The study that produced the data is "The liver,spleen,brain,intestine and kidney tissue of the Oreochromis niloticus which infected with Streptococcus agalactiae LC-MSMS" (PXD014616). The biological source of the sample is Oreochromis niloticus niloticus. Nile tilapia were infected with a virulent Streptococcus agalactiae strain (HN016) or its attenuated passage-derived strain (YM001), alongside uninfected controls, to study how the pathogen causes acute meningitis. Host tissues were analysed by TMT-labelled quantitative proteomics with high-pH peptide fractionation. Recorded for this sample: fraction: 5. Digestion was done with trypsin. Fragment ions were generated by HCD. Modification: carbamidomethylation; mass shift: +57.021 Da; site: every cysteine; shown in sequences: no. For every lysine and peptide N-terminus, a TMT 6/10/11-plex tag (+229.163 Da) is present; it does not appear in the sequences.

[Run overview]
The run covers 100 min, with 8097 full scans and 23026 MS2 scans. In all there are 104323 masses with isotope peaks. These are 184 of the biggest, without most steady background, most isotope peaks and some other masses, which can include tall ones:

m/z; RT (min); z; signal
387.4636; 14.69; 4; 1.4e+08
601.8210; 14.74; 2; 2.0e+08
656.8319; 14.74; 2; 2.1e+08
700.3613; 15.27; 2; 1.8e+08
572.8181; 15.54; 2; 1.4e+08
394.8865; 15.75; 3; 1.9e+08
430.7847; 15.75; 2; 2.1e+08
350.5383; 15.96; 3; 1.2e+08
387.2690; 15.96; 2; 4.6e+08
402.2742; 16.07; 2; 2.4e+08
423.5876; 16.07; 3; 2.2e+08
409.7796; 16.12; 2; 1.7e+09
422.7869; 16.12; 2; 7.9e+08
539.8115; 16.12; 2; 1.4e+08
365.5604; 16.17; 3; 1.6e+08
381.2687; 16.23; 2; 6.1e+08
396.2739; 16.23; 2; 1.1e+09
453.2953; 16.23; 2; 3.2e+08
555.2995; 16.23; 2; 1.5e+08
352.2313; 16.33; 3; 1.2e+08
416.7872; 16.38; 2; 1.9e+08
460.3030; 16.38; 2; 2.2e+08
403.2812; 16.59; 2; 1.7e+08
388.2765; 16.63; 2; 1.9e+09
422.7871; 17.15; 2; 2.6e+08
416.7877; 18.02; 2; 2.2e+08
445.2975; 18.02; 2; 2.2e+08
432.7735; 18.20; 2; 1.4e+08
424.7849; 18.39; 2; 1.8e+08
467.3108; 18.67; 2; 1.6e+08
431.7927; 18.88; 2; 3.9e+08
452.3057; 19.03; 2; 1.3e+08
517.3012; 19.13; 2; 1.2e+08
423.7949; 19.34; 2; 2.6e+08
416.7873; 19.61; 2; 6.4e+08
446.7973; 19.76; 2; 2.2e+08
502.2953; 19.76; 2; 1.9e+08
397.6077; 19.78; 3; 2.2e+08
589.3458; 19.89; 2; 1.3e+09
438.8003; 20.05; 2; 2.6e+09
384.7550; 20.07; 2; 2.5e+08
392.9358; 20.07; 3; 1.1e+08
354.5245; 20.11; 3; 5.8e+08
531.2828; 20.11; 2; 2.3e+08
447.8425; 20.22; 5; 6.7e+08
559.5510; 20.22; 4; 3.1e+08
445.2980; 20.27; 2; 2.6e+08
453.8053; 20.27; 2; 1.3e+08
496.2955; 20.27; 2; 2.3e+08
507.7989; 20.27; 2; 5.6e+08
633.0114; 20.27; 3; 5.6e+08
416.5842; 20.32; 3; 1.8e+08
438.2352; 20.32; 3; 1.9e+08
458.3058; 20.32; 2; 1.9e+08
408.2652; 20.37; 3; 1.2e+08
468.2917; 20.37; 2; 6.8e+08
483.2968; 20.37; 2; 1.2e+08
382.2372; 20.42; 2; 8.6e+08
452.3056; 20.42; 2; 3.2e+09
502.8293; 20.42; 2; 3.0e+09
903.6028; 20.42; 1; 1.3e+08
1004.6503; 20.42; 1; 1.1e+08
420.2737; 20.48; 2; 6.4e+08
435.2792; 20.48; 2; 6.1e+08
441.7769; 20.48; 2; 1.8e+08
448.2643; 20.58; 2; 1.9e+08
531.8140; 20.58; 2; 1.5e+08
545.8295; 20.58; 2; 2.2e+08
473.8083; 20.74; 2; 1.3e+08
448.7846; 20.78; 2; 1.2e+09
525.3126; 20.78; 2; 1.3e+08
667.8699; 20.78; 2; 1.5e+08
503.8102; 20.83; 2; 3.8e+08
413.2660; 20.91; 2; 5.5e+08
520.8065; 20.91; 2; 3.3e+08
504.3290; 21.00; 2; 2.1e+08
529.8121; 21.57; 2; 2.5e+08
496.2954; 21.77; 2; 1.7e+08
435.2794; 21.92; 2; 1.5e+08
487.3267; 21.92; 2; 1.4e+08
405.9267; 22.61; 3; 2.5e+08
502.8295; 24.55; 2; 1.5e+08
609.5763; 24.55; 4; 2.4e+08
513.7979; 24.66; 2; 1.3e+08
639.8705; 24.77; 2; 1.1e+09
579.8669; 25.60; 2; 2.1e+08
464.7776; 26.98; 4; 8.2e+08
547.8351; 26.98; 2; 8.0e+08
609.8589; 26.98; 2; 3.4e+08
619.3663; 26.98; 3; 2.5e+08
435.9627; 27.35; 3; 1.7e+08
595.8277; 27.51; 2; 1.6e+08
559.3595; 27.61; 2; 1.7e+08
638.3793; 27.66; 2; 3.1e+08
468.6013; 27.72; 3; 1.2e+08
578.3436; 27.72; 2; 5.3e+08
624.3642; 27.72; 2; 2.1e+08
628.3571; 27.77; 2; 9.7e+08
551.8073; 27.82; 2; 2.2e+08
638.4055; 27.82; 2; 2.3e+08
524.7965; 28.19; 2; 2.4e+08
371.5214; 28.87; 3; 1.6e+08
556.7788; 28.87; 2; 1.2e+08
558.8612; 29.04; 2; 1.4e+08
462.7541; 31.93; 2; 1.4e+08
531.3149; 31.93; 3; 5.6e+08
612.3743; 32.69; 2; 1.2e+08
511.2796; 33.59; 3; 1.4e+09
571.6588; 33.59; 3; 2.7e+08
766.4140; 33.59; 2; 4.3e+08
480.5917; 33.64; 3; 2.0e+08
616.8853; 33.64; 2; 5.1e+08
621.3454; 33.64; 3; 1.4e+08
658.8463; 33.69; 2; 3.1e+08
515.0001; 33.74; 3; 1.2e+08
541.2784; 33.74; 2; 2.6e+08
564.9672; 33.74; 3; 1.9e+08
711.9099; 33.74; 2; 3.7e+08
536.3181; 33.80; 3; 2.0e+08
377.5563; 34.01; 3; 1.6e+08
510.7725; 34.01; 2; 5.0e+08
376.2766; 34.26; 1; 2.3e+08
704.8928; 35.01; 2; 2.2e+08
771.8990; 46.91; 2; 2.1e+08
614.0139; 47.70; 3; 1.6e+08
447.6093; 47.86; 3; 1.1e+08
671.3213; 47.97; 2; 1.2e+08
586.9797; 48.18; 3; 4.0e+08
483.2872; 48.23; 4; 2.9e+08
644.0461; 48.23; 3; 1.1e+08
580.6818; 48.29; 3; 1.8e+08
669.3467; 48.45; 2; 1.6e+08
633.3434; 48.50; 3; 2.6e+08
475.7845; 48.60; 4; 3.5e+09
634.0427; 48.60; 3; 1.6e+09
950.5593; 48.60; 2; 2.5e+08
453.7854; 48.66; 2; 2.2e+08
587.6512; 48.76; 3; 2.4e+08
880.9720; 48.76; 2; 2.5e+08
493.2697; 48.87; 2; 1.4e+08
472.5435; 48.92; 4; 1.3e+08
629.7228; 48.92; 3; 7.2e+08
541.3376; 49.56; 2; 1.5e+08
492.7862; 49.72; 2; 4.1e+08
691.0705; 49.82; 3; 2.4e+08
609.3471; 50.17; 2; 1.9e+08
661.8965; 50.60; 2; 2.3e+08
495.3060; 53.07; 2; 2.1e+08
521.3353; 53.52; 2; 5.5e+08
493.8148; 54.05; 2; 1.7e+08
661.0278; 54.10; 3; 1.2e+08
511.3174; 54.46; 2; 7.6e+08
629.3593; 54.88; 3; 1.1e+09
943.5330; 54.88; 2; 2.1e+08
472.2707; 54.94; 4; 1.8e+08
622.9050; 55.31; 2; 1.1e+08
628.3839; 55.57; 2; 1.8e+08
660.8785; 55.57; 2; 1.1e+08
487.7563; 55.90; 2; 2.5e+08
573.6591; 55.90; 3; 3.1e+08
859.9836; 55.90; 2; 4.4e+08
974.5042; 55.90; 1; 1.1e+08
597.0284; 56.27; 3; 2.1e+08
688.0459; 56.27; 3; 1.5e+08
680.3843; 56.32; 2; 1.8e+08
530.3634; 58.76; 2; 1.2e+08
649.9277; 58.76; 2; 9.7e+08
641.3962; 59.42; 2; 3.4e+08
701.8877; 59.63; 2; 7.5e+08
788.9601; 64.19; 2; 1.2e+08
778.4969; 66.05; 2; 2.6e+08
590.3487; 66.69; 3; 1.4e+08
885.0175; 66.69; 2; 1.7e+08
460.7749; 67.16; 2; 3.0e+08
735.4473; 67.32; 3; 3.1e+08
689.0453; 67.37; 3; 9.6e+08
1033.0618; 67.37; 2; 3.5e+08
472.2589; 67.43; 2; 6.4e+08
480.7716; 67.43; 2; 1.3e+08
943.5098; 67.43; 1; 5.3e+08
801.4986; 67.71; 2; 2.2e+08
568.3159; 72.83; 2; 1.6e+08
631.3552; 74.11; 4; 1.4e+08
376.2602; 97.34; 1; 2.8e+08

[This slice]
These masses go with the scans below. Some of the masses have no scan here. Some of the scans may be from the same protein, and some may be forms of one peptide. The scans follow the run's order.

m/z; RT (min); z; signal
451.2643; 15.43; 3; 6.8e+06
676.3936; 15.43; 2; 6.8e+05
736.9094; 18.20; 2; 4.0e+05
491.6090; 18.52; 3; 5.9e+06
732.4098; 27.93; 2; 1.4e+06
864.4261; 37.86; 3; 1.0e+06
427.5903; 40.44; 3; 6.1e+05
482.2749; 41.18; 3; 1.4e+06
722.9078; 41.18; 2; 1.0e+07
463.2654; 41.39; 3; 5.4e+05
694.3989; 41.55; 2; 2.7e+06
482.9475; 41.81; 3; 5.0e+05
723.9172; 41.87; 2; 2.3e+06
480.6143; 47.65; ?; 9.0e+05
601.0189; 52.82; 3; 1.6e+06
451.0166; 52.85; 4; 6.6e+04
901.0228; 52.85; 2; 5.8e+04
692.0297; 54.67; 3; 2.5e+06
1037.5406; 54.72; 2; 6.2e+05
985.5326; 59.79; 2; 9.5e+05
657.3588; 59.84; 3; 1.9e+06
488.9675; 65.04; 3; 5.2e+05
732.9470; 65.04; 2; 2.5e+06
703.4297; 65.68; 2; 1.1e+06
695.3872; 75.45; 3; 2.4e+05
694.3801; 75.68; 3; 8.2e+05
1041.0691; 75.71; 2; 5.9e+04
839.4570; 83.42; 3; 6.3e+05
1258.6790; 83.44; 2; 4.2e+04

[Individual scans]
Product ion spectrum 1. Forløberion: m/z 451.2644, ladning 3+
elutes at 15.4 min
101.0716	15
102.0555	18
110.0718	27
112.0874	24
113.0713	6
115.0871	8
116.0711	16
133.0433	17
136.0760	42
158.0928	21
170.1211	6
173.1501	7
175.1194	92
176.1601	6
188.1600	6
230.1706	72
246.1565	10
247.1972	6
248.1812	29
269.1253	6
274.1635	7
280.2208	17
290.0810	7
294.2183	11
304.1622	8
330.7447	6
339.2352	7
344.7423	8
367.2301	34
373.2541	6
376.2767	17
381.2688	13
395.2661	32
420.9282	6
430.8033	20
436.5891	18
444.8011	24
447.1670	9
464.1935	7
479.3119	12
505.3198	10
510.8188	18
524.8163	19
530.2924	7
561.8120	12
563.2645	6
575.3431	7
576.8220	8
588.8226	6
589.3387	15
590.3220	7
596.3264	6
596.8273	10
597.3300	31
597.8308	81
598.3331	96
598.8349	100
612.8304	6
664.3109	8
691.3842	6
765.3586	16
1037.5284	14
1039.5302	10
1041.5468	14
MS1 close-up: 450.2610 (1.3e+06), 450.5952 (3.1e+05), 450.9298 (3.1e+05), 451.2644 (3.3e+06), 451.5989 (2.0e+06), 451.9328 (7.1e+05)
Suggested sequence: KTTVCER (very strong)
From: Extended synaptotagmin-like protein 1b (esyt1b, A0A669E2W4)
Fragment ions: {"y1": 175.12, "whole tag": 230.17, "b3^2+": 395.27, "imm. R-NH3": 112.09, "b4^2+": 444.80, "y1-NH3": 158.09, "b5^2+": 524.82, "imm. E": 102.06, "imm. C(cam)": 133.04, "y6": 765.36, "b6^2+": 589.34, "b1^2+": 294.22, "y3-NH3": 447.17, "b2^2+": 344.74, "y2": 304.16, "y5": 664.31, "y3": 464.19, "y4": 563.26}

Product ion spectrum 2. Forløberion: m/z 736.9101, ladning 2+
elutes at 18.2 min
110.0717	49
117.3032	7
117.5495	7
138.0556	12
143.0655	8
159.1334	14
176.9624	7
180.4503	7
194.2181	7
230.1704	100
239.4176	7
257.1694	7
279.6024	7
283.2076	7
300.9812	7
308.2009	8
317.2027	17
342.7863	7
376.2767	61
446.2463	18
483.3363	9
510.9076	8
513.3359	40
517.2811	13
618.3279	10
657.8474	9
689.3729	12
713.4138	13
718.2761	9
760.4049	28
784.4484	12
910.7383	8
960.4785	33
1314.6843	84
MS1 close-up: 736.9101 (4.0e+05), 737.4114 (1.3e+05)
Suggested sequence: SEATAAAEHK (very strong)
From: phosphoenolpyruvate carboxykinase (GTP) (pck2, A0A669B557)
Fragment ions: {"whole tag": 230.17, "y1": 376.28, "imm. H": 110.07, "y2": 513.34, "b8": 960.48, "b6": 760.40, "b2": 446.25, "b1": 317.20, "y4": 713.41, "b3": 517.28, "y5": 784.45, "b5": 689.37, "b4": 618.33}

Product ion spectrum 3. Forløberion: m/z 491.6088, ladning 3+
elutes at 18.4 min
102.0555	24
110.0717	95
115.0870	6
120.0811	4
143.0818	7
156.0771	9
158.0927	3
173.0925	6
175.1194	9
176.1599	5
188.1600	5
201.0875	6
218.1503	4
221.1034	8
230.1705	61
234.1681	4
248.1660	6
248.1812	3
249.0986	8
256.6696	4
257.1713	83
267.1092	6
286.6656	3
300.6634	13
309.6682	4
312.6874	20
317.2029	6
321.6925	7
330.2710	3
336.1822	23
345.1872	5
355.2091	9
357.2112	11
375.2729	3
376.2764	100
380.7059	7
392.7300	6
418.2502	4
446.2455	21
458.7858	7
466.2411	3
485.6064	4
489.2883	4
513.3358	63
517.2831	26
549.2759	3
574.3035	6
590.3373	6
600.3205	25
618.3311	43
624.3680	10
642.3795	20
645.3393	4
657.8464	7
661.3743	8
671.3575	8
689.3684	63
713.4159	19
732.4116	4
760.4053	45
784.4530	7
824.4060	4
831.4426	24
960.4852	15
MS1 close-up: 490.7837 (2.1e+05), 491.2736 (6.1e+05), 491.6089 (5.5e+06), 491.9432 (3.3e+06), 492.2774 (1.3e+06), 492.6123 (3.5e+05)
Same neutral mass as scan 2, in a different charge state and at about the same time. The peaks in common include that scan's b4, b5, b6, b8, y1, y2, y4 and y5.
Suggested sequence: SEATAAAEHK (very strong)
From: phosphoenolpyruvate carboxykinase (GTP) (pck2, A0A669B557)
Fragment ions: {"y1": 376.28, "imm. H": 110.07, "y2^2+": 257.17, "b5": 689.37, "y2": 513.34, "whole tag": 230.17, "b6": 760.41, "b4": 618.33, "b3": 517.28, "b4-H2O": 600.32, "b7": 831.44, "imm. E": 102.06, "b2": 446.25, "y3": 642.38, "y3-H2O^2+": 312.69, "y4": 713.42, "b8": 960.49, "y4^2+": 357.21, "y3-H2O": 624.37, "a5": 661.37, "b5-H2O": 671.36, "EH-H2O internal": 249.10, "y5": 784.45, "AA internal": 143.08, "y3^2+": 321.69, "b1": 317.20, "EH internal": 267.11, "EA internal": 201.09, "y5^2+": 392.73, "AA-CO internal": 115.09, "a4": 590.34, "AT internal": 173.09, "a3": 489.29, "a2": 418.25, "a6": 732.41, "p-H2O^3+": 485.61, "b9^2+": 549.28}

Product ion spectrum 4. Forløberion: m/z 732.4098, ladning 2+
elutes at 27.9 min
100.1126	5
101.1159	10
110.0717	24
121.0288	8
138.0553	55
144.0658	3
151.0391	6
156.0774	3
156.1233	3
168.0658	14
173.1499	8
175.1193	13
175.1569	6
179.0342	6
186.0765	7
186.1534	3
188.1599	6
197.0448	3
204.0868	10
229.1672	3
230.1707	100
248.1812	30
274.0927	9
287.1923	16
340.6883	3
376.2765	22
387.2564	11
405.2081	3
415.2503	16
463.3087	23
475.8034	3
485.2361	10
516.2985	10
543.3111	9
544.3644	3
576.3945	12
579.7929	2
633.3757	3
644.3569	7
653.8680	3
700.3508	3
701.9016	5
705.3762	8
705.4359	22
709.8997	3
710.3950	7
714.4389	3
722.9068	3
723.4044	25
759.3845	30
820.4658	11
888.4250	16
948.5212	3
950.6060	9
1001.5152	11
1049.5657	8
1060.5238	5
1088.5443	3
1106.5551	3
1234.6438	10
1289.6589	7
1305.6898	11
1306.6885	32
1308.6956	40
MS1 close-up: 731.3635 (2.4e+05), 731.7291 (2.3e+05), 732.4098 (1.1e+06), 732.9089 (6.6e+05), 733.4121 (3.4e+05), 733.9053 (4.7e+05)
Suggested sequence: GQTQDEISK (very strong)
From: KH homology domain-containing protein 4 (KHDC4, I3JH35)
Fragment ions: {"whole tag": 230.17, "b5": 759.38, "p-H2O^2+": 723.40, "y2": 463.31, "y4": 705.44, "y1": 376.28, "b1": 287.19, "b2": 415.25, "b6": 888.43, "y3": 576.39, "b7": 1001.52, "y5": 820.47, "a2": 387.26, "b3": 516.30, "y7": 1049.57, "b4": 644.36, "b8": 1088.54, "y6": 948.52}

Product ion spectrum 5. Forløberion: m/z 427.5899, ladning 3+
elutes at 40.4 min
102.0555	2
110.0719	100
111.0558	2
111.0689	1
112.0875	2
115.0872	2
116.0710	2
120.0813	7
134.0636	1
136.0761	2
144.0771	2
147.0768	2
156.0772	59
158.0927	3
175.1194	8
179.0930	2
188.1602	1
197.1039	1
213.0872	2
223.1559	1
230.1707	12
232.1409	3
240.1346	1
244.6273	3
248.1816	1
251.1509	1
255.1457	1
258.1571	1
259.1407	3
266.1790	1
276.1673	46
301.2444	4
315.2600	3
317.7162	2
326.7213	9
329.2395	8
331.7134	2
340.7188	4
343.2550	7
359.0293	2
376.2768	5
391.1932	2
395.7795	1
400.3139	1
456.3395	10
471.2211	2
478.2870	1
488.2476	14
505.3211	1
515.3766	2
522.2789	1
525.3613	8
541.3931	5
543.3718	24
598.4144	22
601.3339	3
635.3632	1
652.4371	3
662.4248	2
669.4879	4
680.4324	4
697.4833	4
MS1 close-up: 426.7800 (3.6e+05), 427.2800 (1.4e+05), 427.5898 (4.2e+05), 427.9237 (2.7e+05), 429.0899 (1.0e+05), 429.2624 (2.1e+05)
Suggested sequence: LISHLPDTR (very strong)
From: phosphoenolpyruvate carboxykinase (GTP) (pck2, A0A669B557)
Fragment ions: {"imm. H": 110.07, "y2": 276.17, "b3": 543.37, "y4": 488.25, "whole tag": 230.17, "b2": 456.34, "y1": 175.12, "b3-H2O": 525.36, "b1": 343.26, "b4^2+": 340.72, "b4": 680.43, "y1-NH3": 158.09, "y2-NH3": 259.14, "a1": 315.26, "y4^2+": 244.63, "a4": 652.44, "y5": 601.33, "b4-H2O^2+": 331.71, "PD internal": 213.09, "y4-NH3": 471.22, "a3": 515.38, "y3": 391.19, "imm. R-NH3": 112.09, "b4-H2O": 662.42, "y2-H2O": 258.16, "HL internal": 251.15, "HL-CO internal": 223.16}

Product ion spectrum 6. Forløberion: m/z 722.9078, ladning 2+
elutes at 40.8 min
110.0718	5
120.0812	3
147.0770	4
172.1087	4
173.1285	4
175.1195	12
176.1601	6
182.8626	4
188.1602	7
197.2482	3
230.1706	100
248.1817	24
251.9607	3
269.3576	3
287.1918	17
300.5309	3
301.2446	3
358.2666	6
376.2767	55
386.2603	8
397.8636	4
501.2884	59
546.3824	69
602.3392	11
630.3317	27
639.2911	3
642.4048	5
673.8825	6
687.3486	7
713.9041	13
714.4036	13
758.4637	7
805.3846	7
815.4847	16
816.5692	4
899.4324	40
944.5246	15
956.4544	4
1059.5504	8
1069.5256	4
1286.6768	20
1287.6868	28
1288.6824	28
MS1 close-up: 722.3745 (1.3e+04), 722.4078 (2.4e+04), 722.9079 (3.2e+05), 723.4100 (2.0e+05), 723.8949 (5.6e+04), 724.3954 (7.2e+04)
Suggested sequence: GVDEGPDGLK (very strong)
From: Glycerol-3-phosphate dehydrogenase [NAD(+)] (GPD1, A0A669BHE3)
Fragment ions: {"whole tag": 230.17, "y3": 546.38, "b3": 501.29, "y1": 376.28, "b7": 899.43, "b4": 630.33, "b1": 287.19, "y6": 815.48, "y7": 944.52, "p-H2O^2+ isotope": 714.40, "p-H2O^2+": 713.90, "a4": 602.34, "b2": 386.26, "y8": 1059.55, "y5": 758.46, "b5": 687.35, "a2": 358.27, "b8": 956.45}

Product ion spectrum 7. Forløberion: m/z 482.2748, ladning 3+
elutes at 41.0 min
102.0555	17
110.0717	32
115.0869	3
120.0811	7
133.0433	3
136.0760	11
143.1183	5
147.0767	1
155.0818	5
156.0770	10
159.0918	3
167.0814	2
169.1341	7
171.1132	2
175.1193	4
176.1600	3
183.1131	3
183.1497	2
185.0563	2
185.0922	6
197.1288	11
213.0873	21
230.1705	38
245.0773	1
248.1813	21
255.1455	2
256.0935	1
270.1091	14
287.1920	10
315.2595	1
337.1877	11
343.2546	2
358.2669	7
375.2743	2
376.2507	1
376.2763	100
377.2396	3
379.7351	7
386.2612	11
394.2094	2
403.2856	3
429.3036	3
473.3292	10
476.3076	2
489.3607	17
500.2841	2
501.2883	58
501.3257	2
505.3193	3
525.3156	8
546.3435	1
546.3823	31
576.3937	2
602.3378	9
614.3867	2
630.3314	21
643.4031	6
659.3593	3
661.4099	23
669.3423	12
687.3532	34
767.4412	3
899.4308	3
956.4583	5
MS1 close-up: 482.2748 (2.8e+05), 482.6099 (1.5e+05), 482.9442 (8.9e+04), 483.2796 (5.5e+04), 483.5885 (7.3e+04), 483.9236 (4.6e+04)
The same neutral mass as scan 6, in a different charge state and at about the same time. Recurring here: that scan's b2, b3, b4, b5, b7, b8, y1 and y3.
Suggested sequence: GVDEGPDGLK (very strong)
From: Glycerol-3-phosphate dehydrogenase [NAD(+)] (GPD1, A0A669BHE3)
Fragment ions: {"y1": 376.28, "b3": 501.29, "whole tag": 230.17, "b5": 687.35, "y3": 546.38, "y4": 661.41, "PD internal": 213.09, "b4": 630.33, "imm. E": 102.06, "y2": 489.36, "GPD internal": 270.11, "b5-H2O": 669.34, "b2": 386.26, "b1": 287.19, "a4": 602.34, "a2": 358.27, "y5^2+": 379.74, "y4-H2O": 643.40, "PD-CO internal": 185.09, "b8": 956.46, "GP internal": 155.08, "GL-CO internal": 143.12, "a5": 659.36, "b7": 899.43, "GL internal": 171.11, "DE internal": 245.08}

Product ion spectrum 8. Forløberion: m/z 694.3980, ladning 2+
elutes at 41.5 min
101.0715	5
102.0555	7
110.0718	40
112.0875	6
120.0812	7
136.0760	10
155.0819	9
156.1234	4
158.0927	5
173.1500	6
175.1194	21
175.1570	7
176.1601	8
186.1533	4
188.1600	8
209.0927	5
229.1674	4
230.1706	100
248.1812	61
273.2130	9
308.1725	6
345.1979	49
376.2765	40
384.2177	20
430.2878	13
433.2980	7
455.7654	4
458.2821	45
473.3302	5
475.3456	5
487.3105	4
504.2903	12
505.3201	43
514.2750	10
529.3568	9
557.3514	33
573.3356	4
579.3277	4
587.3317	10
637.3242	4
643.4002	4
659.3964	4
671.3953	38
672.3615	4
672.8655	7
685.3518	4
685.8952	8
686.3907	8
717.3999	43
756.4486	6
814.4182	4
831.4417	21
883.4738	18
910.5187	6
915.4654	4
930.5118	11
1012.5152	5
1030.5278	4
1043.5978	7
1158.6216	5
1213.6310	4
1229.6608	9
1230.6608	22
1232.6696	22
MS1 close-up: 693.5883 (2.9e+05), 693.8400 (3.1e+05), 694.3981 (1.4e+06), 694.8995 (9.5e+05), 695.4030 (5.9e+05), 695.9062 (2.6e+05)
Suggested sequence: DLVNPDEK (very strong)
From: Leucine rich repeat (in FLII) interacting protein 1a (lrrfip1a, A0A669BXQ8)
Fragment ions: {"whole tag": 230.17, "b1": 345.20, "b2": 458.28, "y2": 505.32, "y4": 717.40, "y1": 376.28, "b4": 671.40, "b3": 557.35, "y5": 831.44, "b6": 883.47, "a2": 430.29, "y6": 930.51, "a3": 529.36, "imm. E": 102.06, "y7": 1043.60, "b7": 1012.52, "a4": 643.40, "y2-H2O": 487.31, "y5-NH3": 814.42}

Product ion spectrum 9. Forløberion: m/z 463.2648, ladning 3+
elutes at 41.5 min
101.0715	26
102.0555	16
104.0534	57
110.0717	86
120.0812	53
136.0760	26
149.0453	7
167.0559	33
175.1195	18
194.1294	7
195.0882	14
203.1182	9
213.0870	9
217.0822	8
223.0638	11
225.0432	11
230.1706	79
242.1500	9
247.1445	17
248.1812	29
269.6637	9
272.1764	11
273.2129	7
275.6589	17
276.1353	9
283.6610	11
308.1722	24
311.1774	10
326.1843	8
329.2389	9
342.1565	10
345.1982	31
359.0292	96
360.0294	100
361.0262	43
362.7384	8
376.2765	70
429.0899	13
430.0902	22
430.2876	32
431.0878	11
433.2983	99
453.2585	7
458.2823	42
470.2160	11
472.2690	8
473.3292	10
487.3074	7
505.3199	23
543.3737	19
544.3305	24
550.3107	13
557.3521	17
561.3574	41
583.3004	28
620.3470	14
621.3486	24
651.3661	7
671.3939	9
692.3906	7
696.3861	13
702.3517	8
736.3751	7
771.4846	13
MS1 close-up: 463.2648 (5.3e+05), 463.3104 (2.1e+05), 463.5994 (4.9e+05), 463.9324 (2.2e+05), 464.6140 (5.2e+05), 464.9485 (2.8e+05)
Same neutral mass as scan 8, at another charge and at about the same time. Shared peaks include scan 8's b1, b2, b3, b4, y1 and y2.
Suggested sequence: DLVNPDEK (very strong)
From: Leucine rich repeat (in FLII) interacting protein 1a (lrrfip1a, A0A669BXQ8)
Fragment ions: {"whole tag": 230.17, "y1": 376.28, "b2": 458.28, "a2": 430.29, "b1": 345.20, "y2": 505.32, "b3": 557.35, "imm. E": 102.06, "y3": 620.35, "b4": 671.39, "y2-H2O": 487.31}

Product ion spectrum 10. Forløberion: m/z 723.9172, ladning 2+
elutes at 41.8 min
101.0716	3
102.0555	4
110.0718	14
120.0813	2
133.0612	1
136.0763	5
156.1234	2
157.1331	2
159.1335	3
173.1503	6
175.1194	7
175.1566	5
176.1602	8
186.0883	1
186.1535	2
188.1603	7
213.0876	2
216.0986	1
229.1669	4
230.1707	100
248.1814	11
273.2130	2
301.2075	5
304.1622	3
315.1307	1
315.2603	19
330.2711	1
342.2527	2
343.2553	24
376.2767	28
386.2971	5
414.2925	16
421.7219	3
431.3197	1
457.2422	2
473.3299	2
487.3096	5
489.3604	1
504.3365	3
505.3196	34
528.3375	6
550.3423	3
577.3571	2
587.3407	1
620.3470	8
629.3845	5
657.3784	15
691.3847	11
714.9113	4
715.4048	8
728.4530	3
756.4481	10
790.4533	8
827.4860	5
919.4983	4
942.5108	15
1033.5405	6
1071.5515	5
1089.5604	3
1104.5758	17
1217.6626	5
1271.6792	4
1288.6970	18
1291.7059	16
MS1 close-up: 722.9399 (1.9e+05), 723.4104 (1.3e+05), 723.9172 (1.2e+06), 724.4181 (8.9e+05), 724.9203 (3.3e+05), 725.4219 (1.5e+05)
Suggested sequence: IANEVADEK (very strong)
From: Glycerol-3-phosphate dehydrogenase [NAD(+)] (GPD1, A0A669BHE3)
Fragment ions: {"whole tag": 230.17, "y2": 505.32, "y1": 376.28, "b1": 343.26, "a1": 315.26, "y8": 1104.58, "b2": 414.29, "b4": 657.38, "b7": 942.51, "y4": 691.38, "b5": 756.45, "y3": 620.35, "y5": 790.45, "p-NH3^2+": 715.40, "b3": 528.34, "y7": 1033.54, "a4": 629.38, "a2": 386.30, "b8": 1071.55, "b6": 827.49, "y2-H2O": 487.31, "y6": 919.50, "imm. E": 102.06, "p-H2O^2+": 714.91, "a5": 728.45, "ANE internal": 315.13, "AN internal": 186.09}

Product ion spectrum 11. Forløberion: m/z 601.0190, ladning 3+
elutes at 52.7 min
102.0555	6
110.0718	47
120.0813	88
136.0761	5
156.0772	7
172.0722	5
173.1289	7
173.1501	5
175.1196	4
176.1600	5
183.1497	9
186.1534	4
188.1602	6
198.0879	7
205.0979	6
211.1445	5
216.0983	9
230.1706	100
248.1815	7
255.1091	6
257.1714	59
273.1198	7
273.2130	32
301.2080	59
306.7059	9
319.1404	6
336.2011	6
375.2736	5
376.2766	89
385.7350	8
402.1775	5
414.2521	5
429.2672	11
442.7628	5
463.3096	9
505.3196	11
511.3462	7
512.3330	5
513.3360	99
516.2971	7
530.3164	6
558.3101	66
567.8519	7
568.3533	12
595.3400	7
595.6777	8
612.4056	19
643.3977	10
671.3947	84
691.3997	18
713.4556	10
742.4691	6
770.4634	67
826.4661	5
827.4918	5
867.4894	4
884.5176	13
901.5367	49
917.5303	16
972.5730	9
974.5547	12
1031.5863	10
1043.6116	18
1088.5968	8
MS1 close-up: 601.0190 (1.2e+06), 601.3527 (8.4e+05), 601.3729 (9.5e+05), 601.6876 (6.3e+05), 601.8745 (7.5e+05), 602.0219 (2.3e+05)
Suggested sequence: AGAELVFGNTVHK (very strong)
From: Extended synaptotagmin-like protein 1b (esyt1b, A0A669E2W4)
Fragment ions: {"whole tag": 230.17, "y2": 513.34, "y1": 376.28, "imm. F": 120.08, "b5": 671.39, "b6": 770.46, "b4": 558.31, "b1": 301.21, "y2^2+": 257.17, "imm. H": 110.07, "a1": 273.21, "y3": 612.41, "b7": 917.53, "y6": 884.52, "b8": 974.55, "b3": 429.27, "a5": 643.40, "y4": 713.46, "y7": 1031.59, "y3^2+": 306.71, "NT internal": 216.10, "p-NH3^3+ isotope": 595.68, "b9": 1088.60, "GNT internal": 273.12, "y7^2+": 516.30, "NT-H2O internal": 198.09, "p-NH3^3+": 595.34, "FGN internal": 319.14, "GNT-H2O internal": 255.11, "a6": 742.47, "FG internal": 205.10, "imm. E": 102.06, "a4": 530.32, "y5": 827.49, "GN internal": 172.07, "y6^2+": 442.76, "y5^2+": 414.25, "y6-NH3": 867.49}

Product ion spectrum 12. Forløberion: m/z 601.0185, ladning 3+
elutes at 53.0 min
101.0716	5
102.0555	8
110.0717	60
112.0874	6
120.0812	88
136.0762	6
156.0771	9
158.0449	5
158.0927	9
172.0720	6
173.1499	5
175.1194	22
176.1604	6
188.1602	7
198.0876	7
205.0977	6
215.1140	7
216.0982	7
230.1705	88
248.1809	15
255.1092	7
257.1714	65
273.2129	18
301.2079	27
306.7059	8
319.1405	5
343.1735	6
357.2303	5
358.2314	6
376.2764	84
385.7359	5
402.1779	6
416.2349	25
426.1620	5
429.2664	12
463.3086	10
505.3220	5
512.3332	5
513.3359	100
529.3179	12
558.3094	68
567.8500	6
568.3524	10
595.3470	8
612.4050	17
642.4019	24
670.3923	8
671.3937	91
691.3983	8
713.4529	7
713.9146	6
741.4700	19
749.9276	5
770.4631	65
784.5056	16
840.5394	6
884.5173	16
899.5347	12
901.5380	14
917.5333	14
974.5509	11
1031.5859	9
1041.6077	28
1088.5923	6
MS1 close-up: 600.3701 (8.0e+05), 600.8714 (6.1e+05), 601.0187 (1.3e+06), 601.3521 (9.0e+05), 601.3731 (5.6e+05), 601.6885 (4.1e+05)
Same precursor as scan 11 and at about the same time. Shared peaks include that scan's y1, y2, y2^2+, y3, y3^2+, y4, y6 and y7.
Suggested sequence: AGAELVFGNTVHK (very strong)
From: Extended synaptotagmin-like protein 1b (esyt1b, A0A669E2W4)
Fragment ions: {"y2": 513.34, "b5": 671.39, "whole tag": 230.17, "imm. F": 120.08, "y1": 376.28, "b4": 558.31, "b6": 770.46, "y2^2+": 257.17, "imm. H": 110.07, "b1": 301.21, "a1": 273.21, "y3": 612.41, "y6": 884.52, "b7": 917.53, "b3": 429.27, "b8": 974.55, "y7": 1031.59, "y3^2+": 306.71, "imm. E": 102.06, "p-NH3^3+": 595.35, "y4": 713.45, "NT internal": 216.10, "NT-H2O internal": 198.09, "GN internal": 172.07, "b9": 1088.59, "b2": 358.23, "FG internal": 205.10, "FGN internal": 319.14, "y4^2+": 357.23}

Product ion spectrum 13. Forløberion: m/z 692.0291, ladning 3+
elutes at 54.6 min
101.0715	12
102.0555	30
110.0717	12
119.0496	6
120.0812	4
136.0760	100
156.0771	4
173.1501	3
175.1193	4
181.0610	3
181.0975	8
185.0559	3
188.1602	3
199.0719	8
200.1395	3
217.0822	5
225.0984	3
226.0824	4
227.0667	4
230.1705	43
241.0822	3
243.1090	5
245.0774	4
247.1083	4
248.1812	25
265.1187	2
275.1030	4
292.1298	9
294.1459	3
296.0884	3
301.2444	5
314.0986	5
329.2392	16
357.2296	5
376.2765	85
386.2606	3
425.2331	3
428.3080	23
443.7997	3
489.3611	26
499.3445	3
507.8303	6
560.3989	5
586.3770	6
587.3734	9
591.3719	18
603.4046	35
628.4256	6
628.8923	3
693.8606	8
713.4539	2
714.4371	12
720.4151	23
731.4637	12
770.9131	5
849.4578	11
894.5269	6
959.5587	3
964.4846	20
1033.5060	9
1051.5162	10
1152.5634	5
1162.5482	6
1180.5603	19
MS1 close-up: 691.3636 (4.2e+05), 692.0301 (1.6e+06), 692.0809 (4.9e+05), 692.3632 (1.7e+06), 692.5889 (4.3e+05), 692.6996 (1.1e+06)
Suggested sequence: VVYEEDSEYQNIK (very strong)
From: Spermine synthase (SMS, I3JC24)
Fragment ions: {"imm. Y": 136.08, "y1": 376.28, "whole tag": 230.17, "y3": 603.40, "imm. E": 102.06, "y2": 489.36, "b2": 428.31, "b4": 720.42, "b6": 964.48, "b8": 1180.56, "b3": 591.37, "b1": 329.24, "y4-NH3": 714.44, "y4": 731.46, "imm. Q": 101.07, "b5": 849.46, "b7": 1051.52, "b7-H2O": 1033.51, "YQ internal": 292.13, "SE-H2O internal": 199.07, "b8-H2O": 1162.55, "y5": 894.53, "y3-NH3": 586.38, "SE internal": 217.08, "a8": 1152.56, "a1": 301.24, "QN internal": 243.11, "ED-H2O internal": 227.07, "ED internal": 245.08, "y4-H2O": 713.45}

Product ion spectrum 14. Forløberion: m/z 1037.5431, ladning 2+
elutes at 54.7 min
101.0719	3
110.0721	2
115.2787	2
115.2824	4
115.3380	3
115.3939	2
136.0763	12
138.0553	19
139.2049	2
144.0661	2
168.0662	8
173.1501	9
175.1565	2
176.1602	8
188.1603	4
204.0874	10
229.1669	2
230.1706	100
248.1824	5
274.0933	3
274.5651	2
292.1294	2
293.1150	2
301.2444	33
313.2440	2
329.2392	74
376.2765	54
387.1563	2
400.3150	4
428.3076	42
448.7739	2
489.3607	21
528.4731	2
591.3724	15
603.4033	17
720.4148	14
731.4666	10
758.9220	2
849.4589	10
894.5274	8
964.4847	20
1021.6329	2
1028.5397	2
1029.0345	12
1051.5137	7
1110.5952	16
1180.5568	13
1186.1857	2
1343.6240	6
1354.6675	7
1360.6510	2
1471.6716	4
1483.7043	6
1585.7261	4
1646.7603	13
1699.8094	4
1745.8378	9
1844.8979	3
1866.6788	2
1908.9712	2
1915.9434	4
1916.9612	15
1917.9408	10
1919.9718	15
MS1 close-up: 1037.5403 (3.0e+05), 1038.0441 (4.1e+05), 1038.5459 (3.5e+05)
Same neutral mass as scan 13, in a different charge state and at about the same time. The peaks in common include that scan's b6, b7, b8, y1, y2, y3, y4 and y5.
Suggested sequence: VVYEEDSEYQNIK (very strong)
From: Spermine synthase (SMS, I3JC24)
Fragment ions: {"whole tag": 230.17, "b1": 329.24, "y1": 376.28, "b2": 428.31, "a1": 301.24, "y2": 489.36, "b6": 964.48, "y3": 603.40, "y7": 1110.60, "b3": 591.37, "b4": 720.41, "y11": 1646.76, "b8": 1180.56, "p-NH3^2+": 1029.03, "imm. Y": 136.08, "b5": 849.46, "y4": 731.47, "y12": 1745.84, "y5": 894.53, "y9": 1354.67, "b7": 1051.51, "y10": 1483.70, "b9": 1343.62, "a2": 400.32, "b11": 1585.73, "b10": 1471.67, "imm. Q": 101.07, "p-H2O^2+": 1028.54, "YE internal": 293.12, "YQ internal": 292.13}

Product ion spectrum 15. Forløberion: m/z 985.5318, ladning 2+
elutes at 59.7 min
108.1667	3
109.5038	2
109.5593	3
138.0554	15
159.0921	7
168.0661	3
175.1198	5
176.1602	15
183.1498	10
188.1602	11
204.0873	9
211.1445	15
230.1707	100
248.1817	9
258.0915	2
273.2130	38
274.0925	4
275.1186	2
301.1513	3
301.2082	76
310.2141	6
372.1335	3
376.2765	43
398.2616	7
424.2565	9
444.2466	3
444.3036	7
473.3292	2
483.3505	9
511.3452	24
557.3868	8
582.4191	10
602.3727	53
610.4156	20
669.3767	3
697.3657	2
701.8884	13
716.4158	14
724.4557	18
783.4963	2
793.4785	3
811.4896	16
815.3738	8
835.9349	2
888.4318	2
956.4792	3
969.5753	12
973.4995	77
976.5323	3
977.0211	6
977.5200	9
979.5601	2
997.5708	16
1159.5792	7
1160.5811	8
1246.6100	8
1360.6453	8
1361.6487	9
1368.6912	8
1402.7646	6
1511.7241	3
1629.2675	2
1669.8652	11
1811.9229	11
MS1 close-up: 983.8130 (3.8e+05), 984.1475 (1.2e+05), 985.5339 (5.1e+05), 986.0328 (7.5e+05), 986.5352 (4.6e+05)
Suggested sequence: APLVNSWPCNPEK (very strong)
From: phosphoenolpyruvate carboxykinase (GTP) (pck2, A0A669B557)
Fragment ions: {"whole tag": 230.17, "y6": 973.50, "b1": 301.21, "y3": 602.37, "y1": 376.28, "a1": 273.21, "b3": 511.35, "b4": 610.42, "b5": 724.46, "b6": 811.49, "b7": 997.57, "PL internal": 211.14, "y4": 716.42, "a7": 969.58, "y12": 1669.87, "a4": 582.42, "PL-CO internal": 183.15, "p-NH3^2+ isotope": 977.52, "a3": 483.35, "y9 isotope": 1361.65, "PLVN internal": 424.26, "y8": 1246.61, "y9": 1360.65, "y7 isotope": 1160.58, "b10": 1368.69, "b2": 398.26, "imm. W": 159.09, "y7": 1159.58, "PLV internal": 310.21, "p-NH3^2+": 977.02, "PCN internal": 372.13, "p-H2O^2+": 976.53, "b6-H2O": 793.48, "VNS internal": 301.15, "y6-NH3": 956.48, "b7-H2O": 979.56, "PC internal": 258.09, "PLVNSW internal": 697.37, "a6": 783.50}

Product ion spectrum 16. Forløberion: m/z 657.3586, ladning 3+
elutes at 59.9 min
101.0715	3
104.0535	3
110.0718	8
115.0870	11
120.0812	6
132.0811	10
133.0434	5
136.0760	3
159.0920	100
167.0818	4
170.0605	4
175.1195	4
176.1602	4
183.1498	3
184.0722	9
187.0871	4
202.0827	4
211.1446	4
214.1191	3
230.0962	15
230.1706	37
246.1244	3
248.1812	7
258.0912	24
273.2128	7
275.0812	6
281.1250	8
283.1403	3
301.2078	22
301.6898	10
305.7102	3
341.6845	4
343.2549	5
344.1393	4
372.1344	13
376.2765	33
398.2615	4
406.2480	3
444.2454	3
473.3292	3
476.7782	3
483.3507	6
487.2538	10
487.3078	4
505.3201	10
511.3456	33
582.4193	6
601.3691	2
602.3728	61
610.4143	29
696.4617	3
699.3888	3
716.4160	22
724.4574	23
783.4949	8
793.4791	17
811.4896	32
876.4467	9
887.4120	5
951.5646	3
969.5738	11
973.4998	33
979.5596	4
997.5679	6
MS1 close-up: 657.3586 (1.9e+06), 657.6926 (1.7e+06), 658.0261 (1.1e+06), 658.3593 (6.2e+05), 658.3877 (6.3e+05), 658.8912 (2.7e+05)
The same neutral mass as scan 15, in a different charge state and at about the same time. Shared peaks include scan 15's b4, b5, b6, b7, y1, y3, y4 and y6.
Suggested sequence: APLVNSWPCNPEK (very strong)
From: phosphoenolpyruvate carboxykinase (GTP) (pck2, A0A669B557)
Fragment ions: {"imm. W": 159.09, "y3": 602.37, "whole tag": 230.17, "y1": 376.28, "b3": 511.35, "y6": 973.50, "b6": 811.49, "b4": 610.41, "PC internal": 258.09, "b5": 724.46, "y4": 716.42, "b1": 301.21, "b6-H2O": 793.48, "PC-CO internal": 230.10, "PCN internal": 372.13, "a7": 969.57, "y3^2+": 301.69, "y6^2+": 487.25, "y2": 505.32, "y5": 876.45, "NS-H2O internal": 184.07, "a6": 783.49, "a1": 273.21, "CN internal": 275.08, "b7": 997.57, "a4": 582.42, "a3": 483.35, "imm. C(cam)": 133.04, "PL internal": 211.14, "b2": 398.26, "b7-H2O": 979.56, "NS internal": 202.08, "y2-H2O": 487.31, "y4-NH3": 699.39, "PL-CO internal": 183.15, "VN internal": 214.12, "a5": 696.46}

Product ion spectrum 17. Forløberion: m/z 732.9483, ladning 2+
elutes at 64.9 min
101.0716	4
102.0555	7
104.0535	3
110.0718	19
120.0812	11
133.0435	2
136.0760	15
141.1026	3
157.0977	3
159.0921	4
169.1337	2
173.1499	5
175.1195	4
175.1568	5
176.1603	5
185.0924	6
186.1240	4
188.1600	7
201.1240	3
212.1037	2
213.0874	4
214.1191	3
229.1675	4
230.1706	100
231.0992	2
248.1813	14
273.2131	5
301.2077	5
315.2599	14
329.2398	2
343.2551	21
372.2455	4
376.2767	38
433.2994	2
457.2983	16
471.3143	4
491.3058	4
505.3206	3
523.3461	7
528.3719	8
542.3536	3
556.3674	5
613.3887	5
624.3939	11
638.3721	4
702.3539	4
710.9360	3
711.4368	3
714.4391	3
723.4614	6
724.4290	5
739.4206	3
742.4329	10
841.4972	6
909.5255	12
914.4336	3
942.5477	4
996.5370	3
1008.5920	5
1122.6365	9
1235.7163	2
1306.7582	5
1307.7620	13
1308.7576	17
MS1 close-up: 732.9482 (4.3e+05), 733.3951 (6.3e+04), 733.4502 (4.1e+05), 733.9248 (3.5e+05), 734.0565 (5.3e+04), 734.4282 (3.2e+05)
Suggested sequence: INVGEVTFK (very strong)
From: Extended synaptotagmin-like protein 1b (esyt1b, A0A669E2W4)
Fragment ions: {"whole tag": 230.17, "y1": 376.28, "b1": 343.26, "b2": 457.30, "a1": 315.26, "y6": 909.53, "imm. F": 120.08, "y3": 624.39, "b5": 742.43, "y8": 1122.64, "a3": 528.37, "y2": 523.35, "imm. E": 102.06, "b6": 841.50, "y4": 723.46, "b3": 556.37, "y7": 1008.59, "p-NH3^2+": 724.43, "b4": 613.39, "b7": 942.55, "a5": 714.44}

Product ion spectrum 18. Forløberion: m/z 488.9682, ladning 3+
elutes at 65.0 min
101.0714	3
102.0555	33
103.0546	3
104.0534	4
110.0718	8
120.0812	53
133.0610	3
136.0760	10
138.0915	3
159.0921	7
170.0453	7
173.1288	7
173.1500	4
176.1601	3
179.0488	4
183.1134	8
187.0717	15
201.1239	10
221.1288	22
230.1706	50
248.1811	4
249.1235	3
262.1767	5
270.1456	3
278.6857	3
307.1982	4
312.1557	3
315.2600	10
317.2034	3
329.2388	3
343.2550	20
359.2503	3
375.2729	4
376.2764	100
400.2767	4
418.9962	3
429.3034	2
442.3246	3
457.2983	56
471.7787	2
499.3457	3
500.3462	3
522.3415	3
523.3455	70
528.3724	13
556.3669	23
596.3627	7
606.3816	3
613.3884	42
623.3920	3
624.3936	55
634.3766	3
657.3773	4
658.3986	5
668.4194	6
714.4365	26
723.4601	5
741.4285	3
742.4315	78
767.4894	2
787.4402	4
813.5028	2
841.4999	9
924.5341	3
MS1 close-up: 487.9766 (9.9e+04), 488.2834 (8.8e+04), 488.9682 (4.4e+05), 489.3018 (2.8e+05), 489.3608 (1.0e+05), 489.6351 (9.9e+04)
Same neutral mass as scan 17, at another charge and at about the same time. Shared peaks include scan 17's b3, b4, b5, b6, y1, y2, y3 and y4.
Suggested sequence: INVGEVTFK (very strong)
From: Extended synaptotagmin-like protein 1b (esyt1b, A0A669E2W4)
Fragment ions: {"y1": 376.28, "b5": 742.43, "y2": 523.35, "b2": 457.30, "y3": 624.39, "imm. F": 120.08, "whole tag": 230.17, "b4": 613.39, "imm. E": 102.06, "a5": 714.44, "b3": 556.37, "TF-CO internal": 221.13, "b1": 343.26, "GE internal": 187.07, "a3": 528.37, "a1": 315.26, "VT internal": 201.12, "b6": 841.50, "VT-H2O internal": 183.11, "VT-CO internal": 173.13, "b4-NH3": 596.36, "y4": 723.46, "y2^2+": 262.18, "y1-NH3": 359.25, "b7-H2O": 924.53, "y3-H2O": 606.38, "TF internal": 249.12, "a2": 429.30, "a6": 813.50}

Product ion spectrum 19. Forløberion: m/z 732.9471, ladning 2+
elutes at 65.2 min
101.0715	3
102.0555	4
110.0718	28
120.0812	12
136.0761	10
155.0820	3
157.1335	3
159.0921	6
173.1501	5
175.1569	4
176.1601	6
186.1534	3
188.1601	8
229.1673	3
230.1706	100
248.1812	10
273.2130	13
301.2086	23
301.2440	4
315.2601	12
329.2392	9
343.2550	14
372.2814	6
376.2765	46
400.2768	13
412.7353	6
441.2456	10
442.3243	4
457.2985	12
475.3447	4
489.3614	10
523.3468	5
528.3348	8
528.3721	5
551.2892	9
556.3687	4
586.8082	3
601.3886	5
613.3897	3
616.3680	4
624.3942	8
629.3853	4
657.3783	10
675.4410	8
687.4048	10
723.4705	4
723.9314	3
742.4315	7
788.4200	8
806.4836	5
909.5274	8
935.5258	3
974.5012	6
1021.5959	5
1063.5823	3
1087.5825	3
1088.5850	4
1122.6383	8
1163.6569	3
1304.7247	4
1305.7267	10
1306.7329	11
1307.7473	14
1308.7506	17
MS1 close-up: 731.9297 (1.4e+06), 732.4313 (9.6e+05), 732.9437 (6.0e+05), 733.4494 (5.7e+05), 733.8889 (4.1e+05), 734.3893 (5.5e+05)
The same precursor as scan 17 and at about the same time. The peaks in common include that scan's b3, b4, b5, y1, y2, y3, y6 and y8.
Suggested sequence: INVGEVTFK (very strong)
From: Extended synaptotagmin-like protein 1b (esyt1b, A0A669E2W4)
Fragment ions: {"whole tag": 230.17, "y1": 376.28, "b1": 343.26, "imm. F": 120.08, "a1": 315.26, "b2": 457.30, "y6": 909.53, "y3": 624.39, "y8": 1122.64, "b5": 742.43, "y2": 523.35, "a3": 528.37, "b3": 556.37, "imm. E": 102.06, "b4": 613.39}
Further peaks fit a co-eluting peptide: AVQEMWLK (2+), giving b2 400.28, y2 489.36, b3 528.33, b4 657.38, y3 675.44, b5 788.42, y4 806.48, y5 935.53, b6 974.50, y6 1063.58, b7 1087.58

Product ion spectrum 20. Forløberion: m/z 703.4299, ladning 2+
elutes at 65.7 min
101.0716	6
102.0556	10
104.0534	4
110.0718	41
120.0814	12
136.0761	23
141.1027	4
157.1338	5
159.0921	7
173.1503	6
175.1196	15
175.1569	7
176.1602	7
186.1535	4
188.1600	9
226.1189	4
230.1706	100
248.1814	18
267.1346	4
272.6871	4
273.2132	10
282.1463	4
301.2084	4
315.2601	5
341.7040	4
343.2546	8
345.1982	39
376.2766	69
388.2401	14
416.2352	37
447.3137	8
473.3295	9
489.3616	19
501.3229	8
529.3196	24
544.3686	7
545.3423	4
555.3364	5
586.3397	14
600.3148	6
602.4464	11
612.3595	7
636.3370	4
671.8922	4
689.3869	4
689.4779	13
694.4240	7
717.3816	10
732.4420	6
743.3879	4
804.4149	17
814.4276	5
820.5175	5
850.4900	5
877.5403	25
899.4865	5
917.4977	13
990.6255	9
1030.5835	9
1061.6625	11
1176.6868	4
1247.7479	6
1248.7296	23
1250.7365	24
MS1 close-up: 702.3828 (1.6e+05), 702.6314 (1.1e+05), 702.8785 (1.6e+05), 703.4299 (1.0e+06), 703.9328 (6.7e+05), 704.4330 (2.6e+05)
Suggested sequence: DAIGMSLIK (very strong)
From: a variant or close relative of Glycerol-3-phosphate dehydrogenase [NAD(+)] (GPD1, A0A669BHE3)
Fragment ions: {"whole tag": 230.17, "y1": 376.28, "b1": 345.20, "b2": 416.24, "y6": 877.54, "b3": 529.32, "y2": 489.36, "b6": 804.41, "a2": 388.24, "b4": 586.34, "b7": 917.50, "y4": 689.48, "y3": 602.45, "y8": 1061.66, "b5": 717.38, "b8": 1030.58, "y7": 990.63, "a3": 501.32, "p-H2O^2+": 694.42, "y5": 820.52, "b7-H2O": 899.49, "imm. M": 104.05, "a5": 689.39}

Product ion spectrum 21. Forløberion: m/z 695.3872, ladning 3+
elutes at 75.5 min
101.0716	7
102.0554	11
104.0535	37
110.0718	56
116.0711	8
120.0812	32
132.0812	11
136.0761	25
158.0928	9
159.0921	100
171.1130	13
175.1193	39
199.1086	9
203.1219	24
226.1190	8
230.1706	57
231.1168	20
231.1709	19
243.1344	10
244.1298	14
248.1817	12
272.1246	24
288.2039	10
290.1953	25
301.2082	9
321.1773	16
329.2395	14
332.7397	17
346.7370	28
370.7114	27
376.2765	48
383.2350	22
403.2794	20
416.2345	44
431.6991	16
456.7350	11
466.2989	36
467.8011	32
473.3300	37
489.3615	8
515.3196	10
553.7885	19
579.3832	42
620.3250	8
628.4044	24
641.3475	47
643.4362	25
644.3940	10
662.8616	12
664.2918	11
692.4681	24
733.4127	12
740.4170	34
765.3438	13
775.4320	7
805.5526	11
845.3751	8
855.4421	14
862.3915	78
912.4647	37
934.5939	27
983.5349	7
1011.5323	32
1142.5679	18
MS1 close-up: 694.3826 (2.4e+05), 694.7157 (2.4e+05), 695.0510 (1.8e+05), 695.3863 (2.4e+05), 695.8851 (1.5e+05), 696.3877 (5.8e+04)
Suggested sequence: VHLILEWVPTASESDR isolated at M+3 (very strong)
From: Extended synaptotagmin-like protein 1b (esyt1b, A0A669E2W4)
Fragment ions: {"imm. W": 159.09, "y8": 862.39, "whole tag": 230.17, "imm. H": 110.07, "b3": 579.38, "y1": 175.12, "b2": 466.30, "b6^2+": 467.80, "b4^2+": 346.74, "b6": 934.59, "b3^2+": 290.20, "b4": 692.47, "b5^2+": 403.28, "y8^2+": 431.70, "b1": 329.24, "y7": 765.34, "y6": 664.29, "imm. E": 102.06, "b5": 805.55, "y1-NH3": 158.09}

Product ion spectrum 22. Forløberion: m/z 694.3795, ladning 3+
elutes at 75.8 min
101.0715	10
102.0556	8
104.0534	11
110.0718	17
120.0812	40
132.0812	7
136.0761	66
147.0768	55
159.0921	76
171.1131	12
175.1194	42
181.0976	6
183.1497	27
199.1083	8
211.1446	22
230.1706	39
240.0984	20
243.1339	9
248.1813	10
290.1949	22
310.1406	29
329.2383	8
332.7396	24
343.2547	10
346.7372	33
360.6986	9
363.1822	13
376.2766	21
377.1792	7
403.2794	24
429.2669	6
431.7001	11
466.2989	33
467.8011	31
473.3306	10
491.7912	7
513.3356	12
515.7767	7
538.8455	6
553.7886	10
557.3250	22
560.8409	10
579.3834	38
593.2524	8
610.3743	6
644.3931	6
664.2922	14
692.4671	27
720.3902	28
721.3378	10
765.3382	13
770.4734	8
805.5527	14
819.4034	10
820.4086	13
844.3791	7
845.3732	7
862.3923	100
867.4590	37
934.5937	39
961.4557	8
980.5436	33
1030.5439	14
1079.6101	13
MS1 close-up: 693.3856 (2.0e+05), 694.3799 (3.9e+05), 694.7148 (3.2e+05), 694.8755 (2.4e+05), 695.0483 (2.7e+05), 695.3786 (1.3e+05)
Suggested sequence: VHLILEWVPTASESDR (very strong)
From: Extended synaptotagmin-like protein 1b (esyt1b, A0A669E2W4)
Fragment ions: {"y8": 862.39, "imm. W": 159.09, "y1": 175.12, "b6": 934.59, "whole tag": 230.17, "b3": 579.38, "b2": 466.30, "b4^2+": 346.74, "b6^2+": 467.80, "b4": 692.47, "b5^2+": 403.28, "b3^2+": 290.19, "imm. H": 110.07, "y6": 664.29, "b5": 805.55, "y7": 765.34, "PT-CO internal": 171.11, "y8^2+": 431.70, "b7^2+": 560.84, "LE internal": 243.13, "imm. E": 102.06, "PT internal": 199.11, "y5": 593.25, "y9": 961.46, "b1": 329.24, "y8-NH3": 845.37, "y3": 377.18, "y8-H2O": 844.38, "PT-H2O internal": 181.10, "b8^2+": 610.37}

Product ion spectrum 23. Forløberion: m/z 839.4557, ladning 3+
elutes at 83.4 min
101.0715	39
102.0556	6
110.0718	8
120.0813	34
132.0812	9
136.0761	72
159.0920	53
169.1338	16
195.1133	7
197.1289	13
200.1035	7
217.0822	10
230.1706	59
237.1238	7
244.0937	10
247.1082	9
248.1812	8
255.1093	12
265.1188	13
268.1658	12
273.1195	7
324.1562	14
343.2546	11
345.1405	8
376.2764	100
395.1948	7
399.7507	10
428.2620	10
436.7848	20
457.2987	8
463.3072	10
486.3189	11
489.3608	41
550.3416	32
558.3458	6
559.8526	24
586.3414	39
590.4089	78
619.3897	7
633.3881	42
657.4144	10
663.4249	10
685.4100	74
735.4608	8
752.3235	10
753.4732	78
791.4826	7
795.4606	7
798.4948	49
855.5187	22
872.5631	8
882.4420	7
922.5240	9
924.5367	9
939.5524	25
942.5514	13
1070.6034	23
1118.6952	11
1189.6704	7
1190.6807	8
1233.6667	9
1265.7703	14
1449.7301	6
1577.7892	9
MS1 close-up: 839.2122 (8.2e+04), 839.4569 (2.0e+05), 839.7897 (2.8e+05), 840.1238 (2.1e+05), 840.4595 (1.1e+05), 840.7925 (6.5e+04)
Suggested sequence: LNEVIGSQYTDQWYTLK (very strong)
From: Extended synaptotagmin-like protein 1b (esyt1b, A0A669E2W4)
Fragment ions: {"y1": 376.28, "y4": 753.47, "y3": 590.41, "b4": 685.41, "imm. Y": 136.08, "whole tag": 230.17, "imm. W": 159.09, "b5": 798.49, "y2": 489.36, "b3": 586.34, "imm. Q": 101.07, "y5": 939.55, "b8": 1070.60, "b6": 855.52, "YT internal": 265.12, "b7": 942.55, "GSQ-H2O internal": 255.11, "b1": 343.25, "NE internal": 244.09, "a4": 657.41, "TD internal": 217.08, "b7-H2O": 924.54, "y5-NH3": 922.52, "b9": 1233.67, "YT-H2O internal": 247.11, "TDQ internal": 345.14, "y4-H2O": 735.46, "b2": 457.30, "GSQ internal": 273.12, "YT-CO internal": 237.12, "imm. E": 102.06, "a3": 558.35}

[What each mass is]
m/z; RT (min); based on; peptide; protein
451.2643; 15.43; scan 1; KTTVCER; esyt1b
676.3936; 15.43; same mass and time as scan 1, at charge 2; KTTVCER; esyt1b
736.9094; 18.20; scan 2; SEATAAAEHK; pck2
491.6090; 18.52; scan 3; SEATAAAEHK; pck2
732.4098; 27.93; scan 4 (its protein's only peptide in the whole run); GQTQDEISK; KHDC4 (rests on one peptide)
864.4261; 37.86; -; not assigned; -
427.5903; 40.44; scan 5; LISHLPDTR; pck2
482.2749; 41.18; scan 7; GVDEGPDGLK; GPD1
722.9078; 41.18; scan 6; GVDEGPDGLK; GPD1
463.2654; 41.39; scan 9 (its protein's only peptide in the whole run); DLVNPDEK; lrrfip1a (rests on one peptide)
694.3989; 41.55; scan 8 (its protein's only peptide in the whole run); DLVNPDEK; lrrfip1a (rests on one peptide)
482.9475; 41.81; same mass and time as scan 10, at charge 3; IANEVADEK; GPD1
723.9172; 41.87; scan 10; IANEVADEK; GPD1
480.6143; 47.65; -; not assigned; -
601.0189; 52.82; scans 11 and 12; AGAELVFGNTVHK; esyt1b
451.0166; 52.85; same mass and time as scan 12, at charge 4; AGAELVFGNTVHK; esyt1b
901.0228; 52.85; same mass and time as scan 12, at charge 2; AGAELVFGNTVHK; esyt1b
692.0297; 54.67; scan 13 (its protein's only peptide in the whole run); VVYEEDSEYQNIK; SMS (rests on one peptide)
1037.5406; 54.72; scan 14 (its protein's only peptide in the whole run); VVYEEDSEYQNIK; SMS (rests on one peptide)
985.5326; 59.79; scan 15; APLVNSWPCNPEK; pck2
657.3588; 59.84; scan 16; APLVNSWPCNPEK; pck2
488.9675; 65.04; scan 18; INVGEVTFK; esyt1b
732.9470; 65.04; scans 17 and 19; INVGEVTFK; esyt1b
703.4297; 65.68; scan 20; DAIGMSLIK; a variant or close relative of GPD1
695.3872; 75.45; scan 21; VHLILEWVPTASESDR isolated at M+3; esyt1b
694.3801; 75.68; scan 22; VHLILEWVPTASESDR; esyt1b
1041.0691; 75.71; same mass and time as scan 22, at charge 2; VHLILEWVPTASESDR; esyt1b
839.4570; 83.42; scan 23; LNEVIGSQYTDQWYTLK; esyt1b
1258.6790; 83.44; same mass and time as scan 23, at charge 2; LNEVIGSQYTDQWYTLK; esyt1b

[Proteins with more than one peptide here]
- Scans 1, 11, 12, 17, 18, 19, 21, 22 and 23: 5 peptides of Extended synaptotagmin-like protein 1b (esyt1b, A0A669E2W4). These scans cover residues 712-727, 782-788, 1106-1118, 1259-1267 and 1317-1333 of its 1644 residues.
- Scans 2, 3, 5, 15 and 16: 3 peptides of phosphoenolpyruvate carboxykinase (GTP) (pck2, A0A669B557). These scans cover residues 219-231, 233-241 and 476-485 of its 641 residues.
- Scans 6, 7, 10 and 20: 3 peptides of Glycerol-3-phosphate dehydrogenase [NAD(+)] (GPD1, A0A669BHE3) or of its close relatives.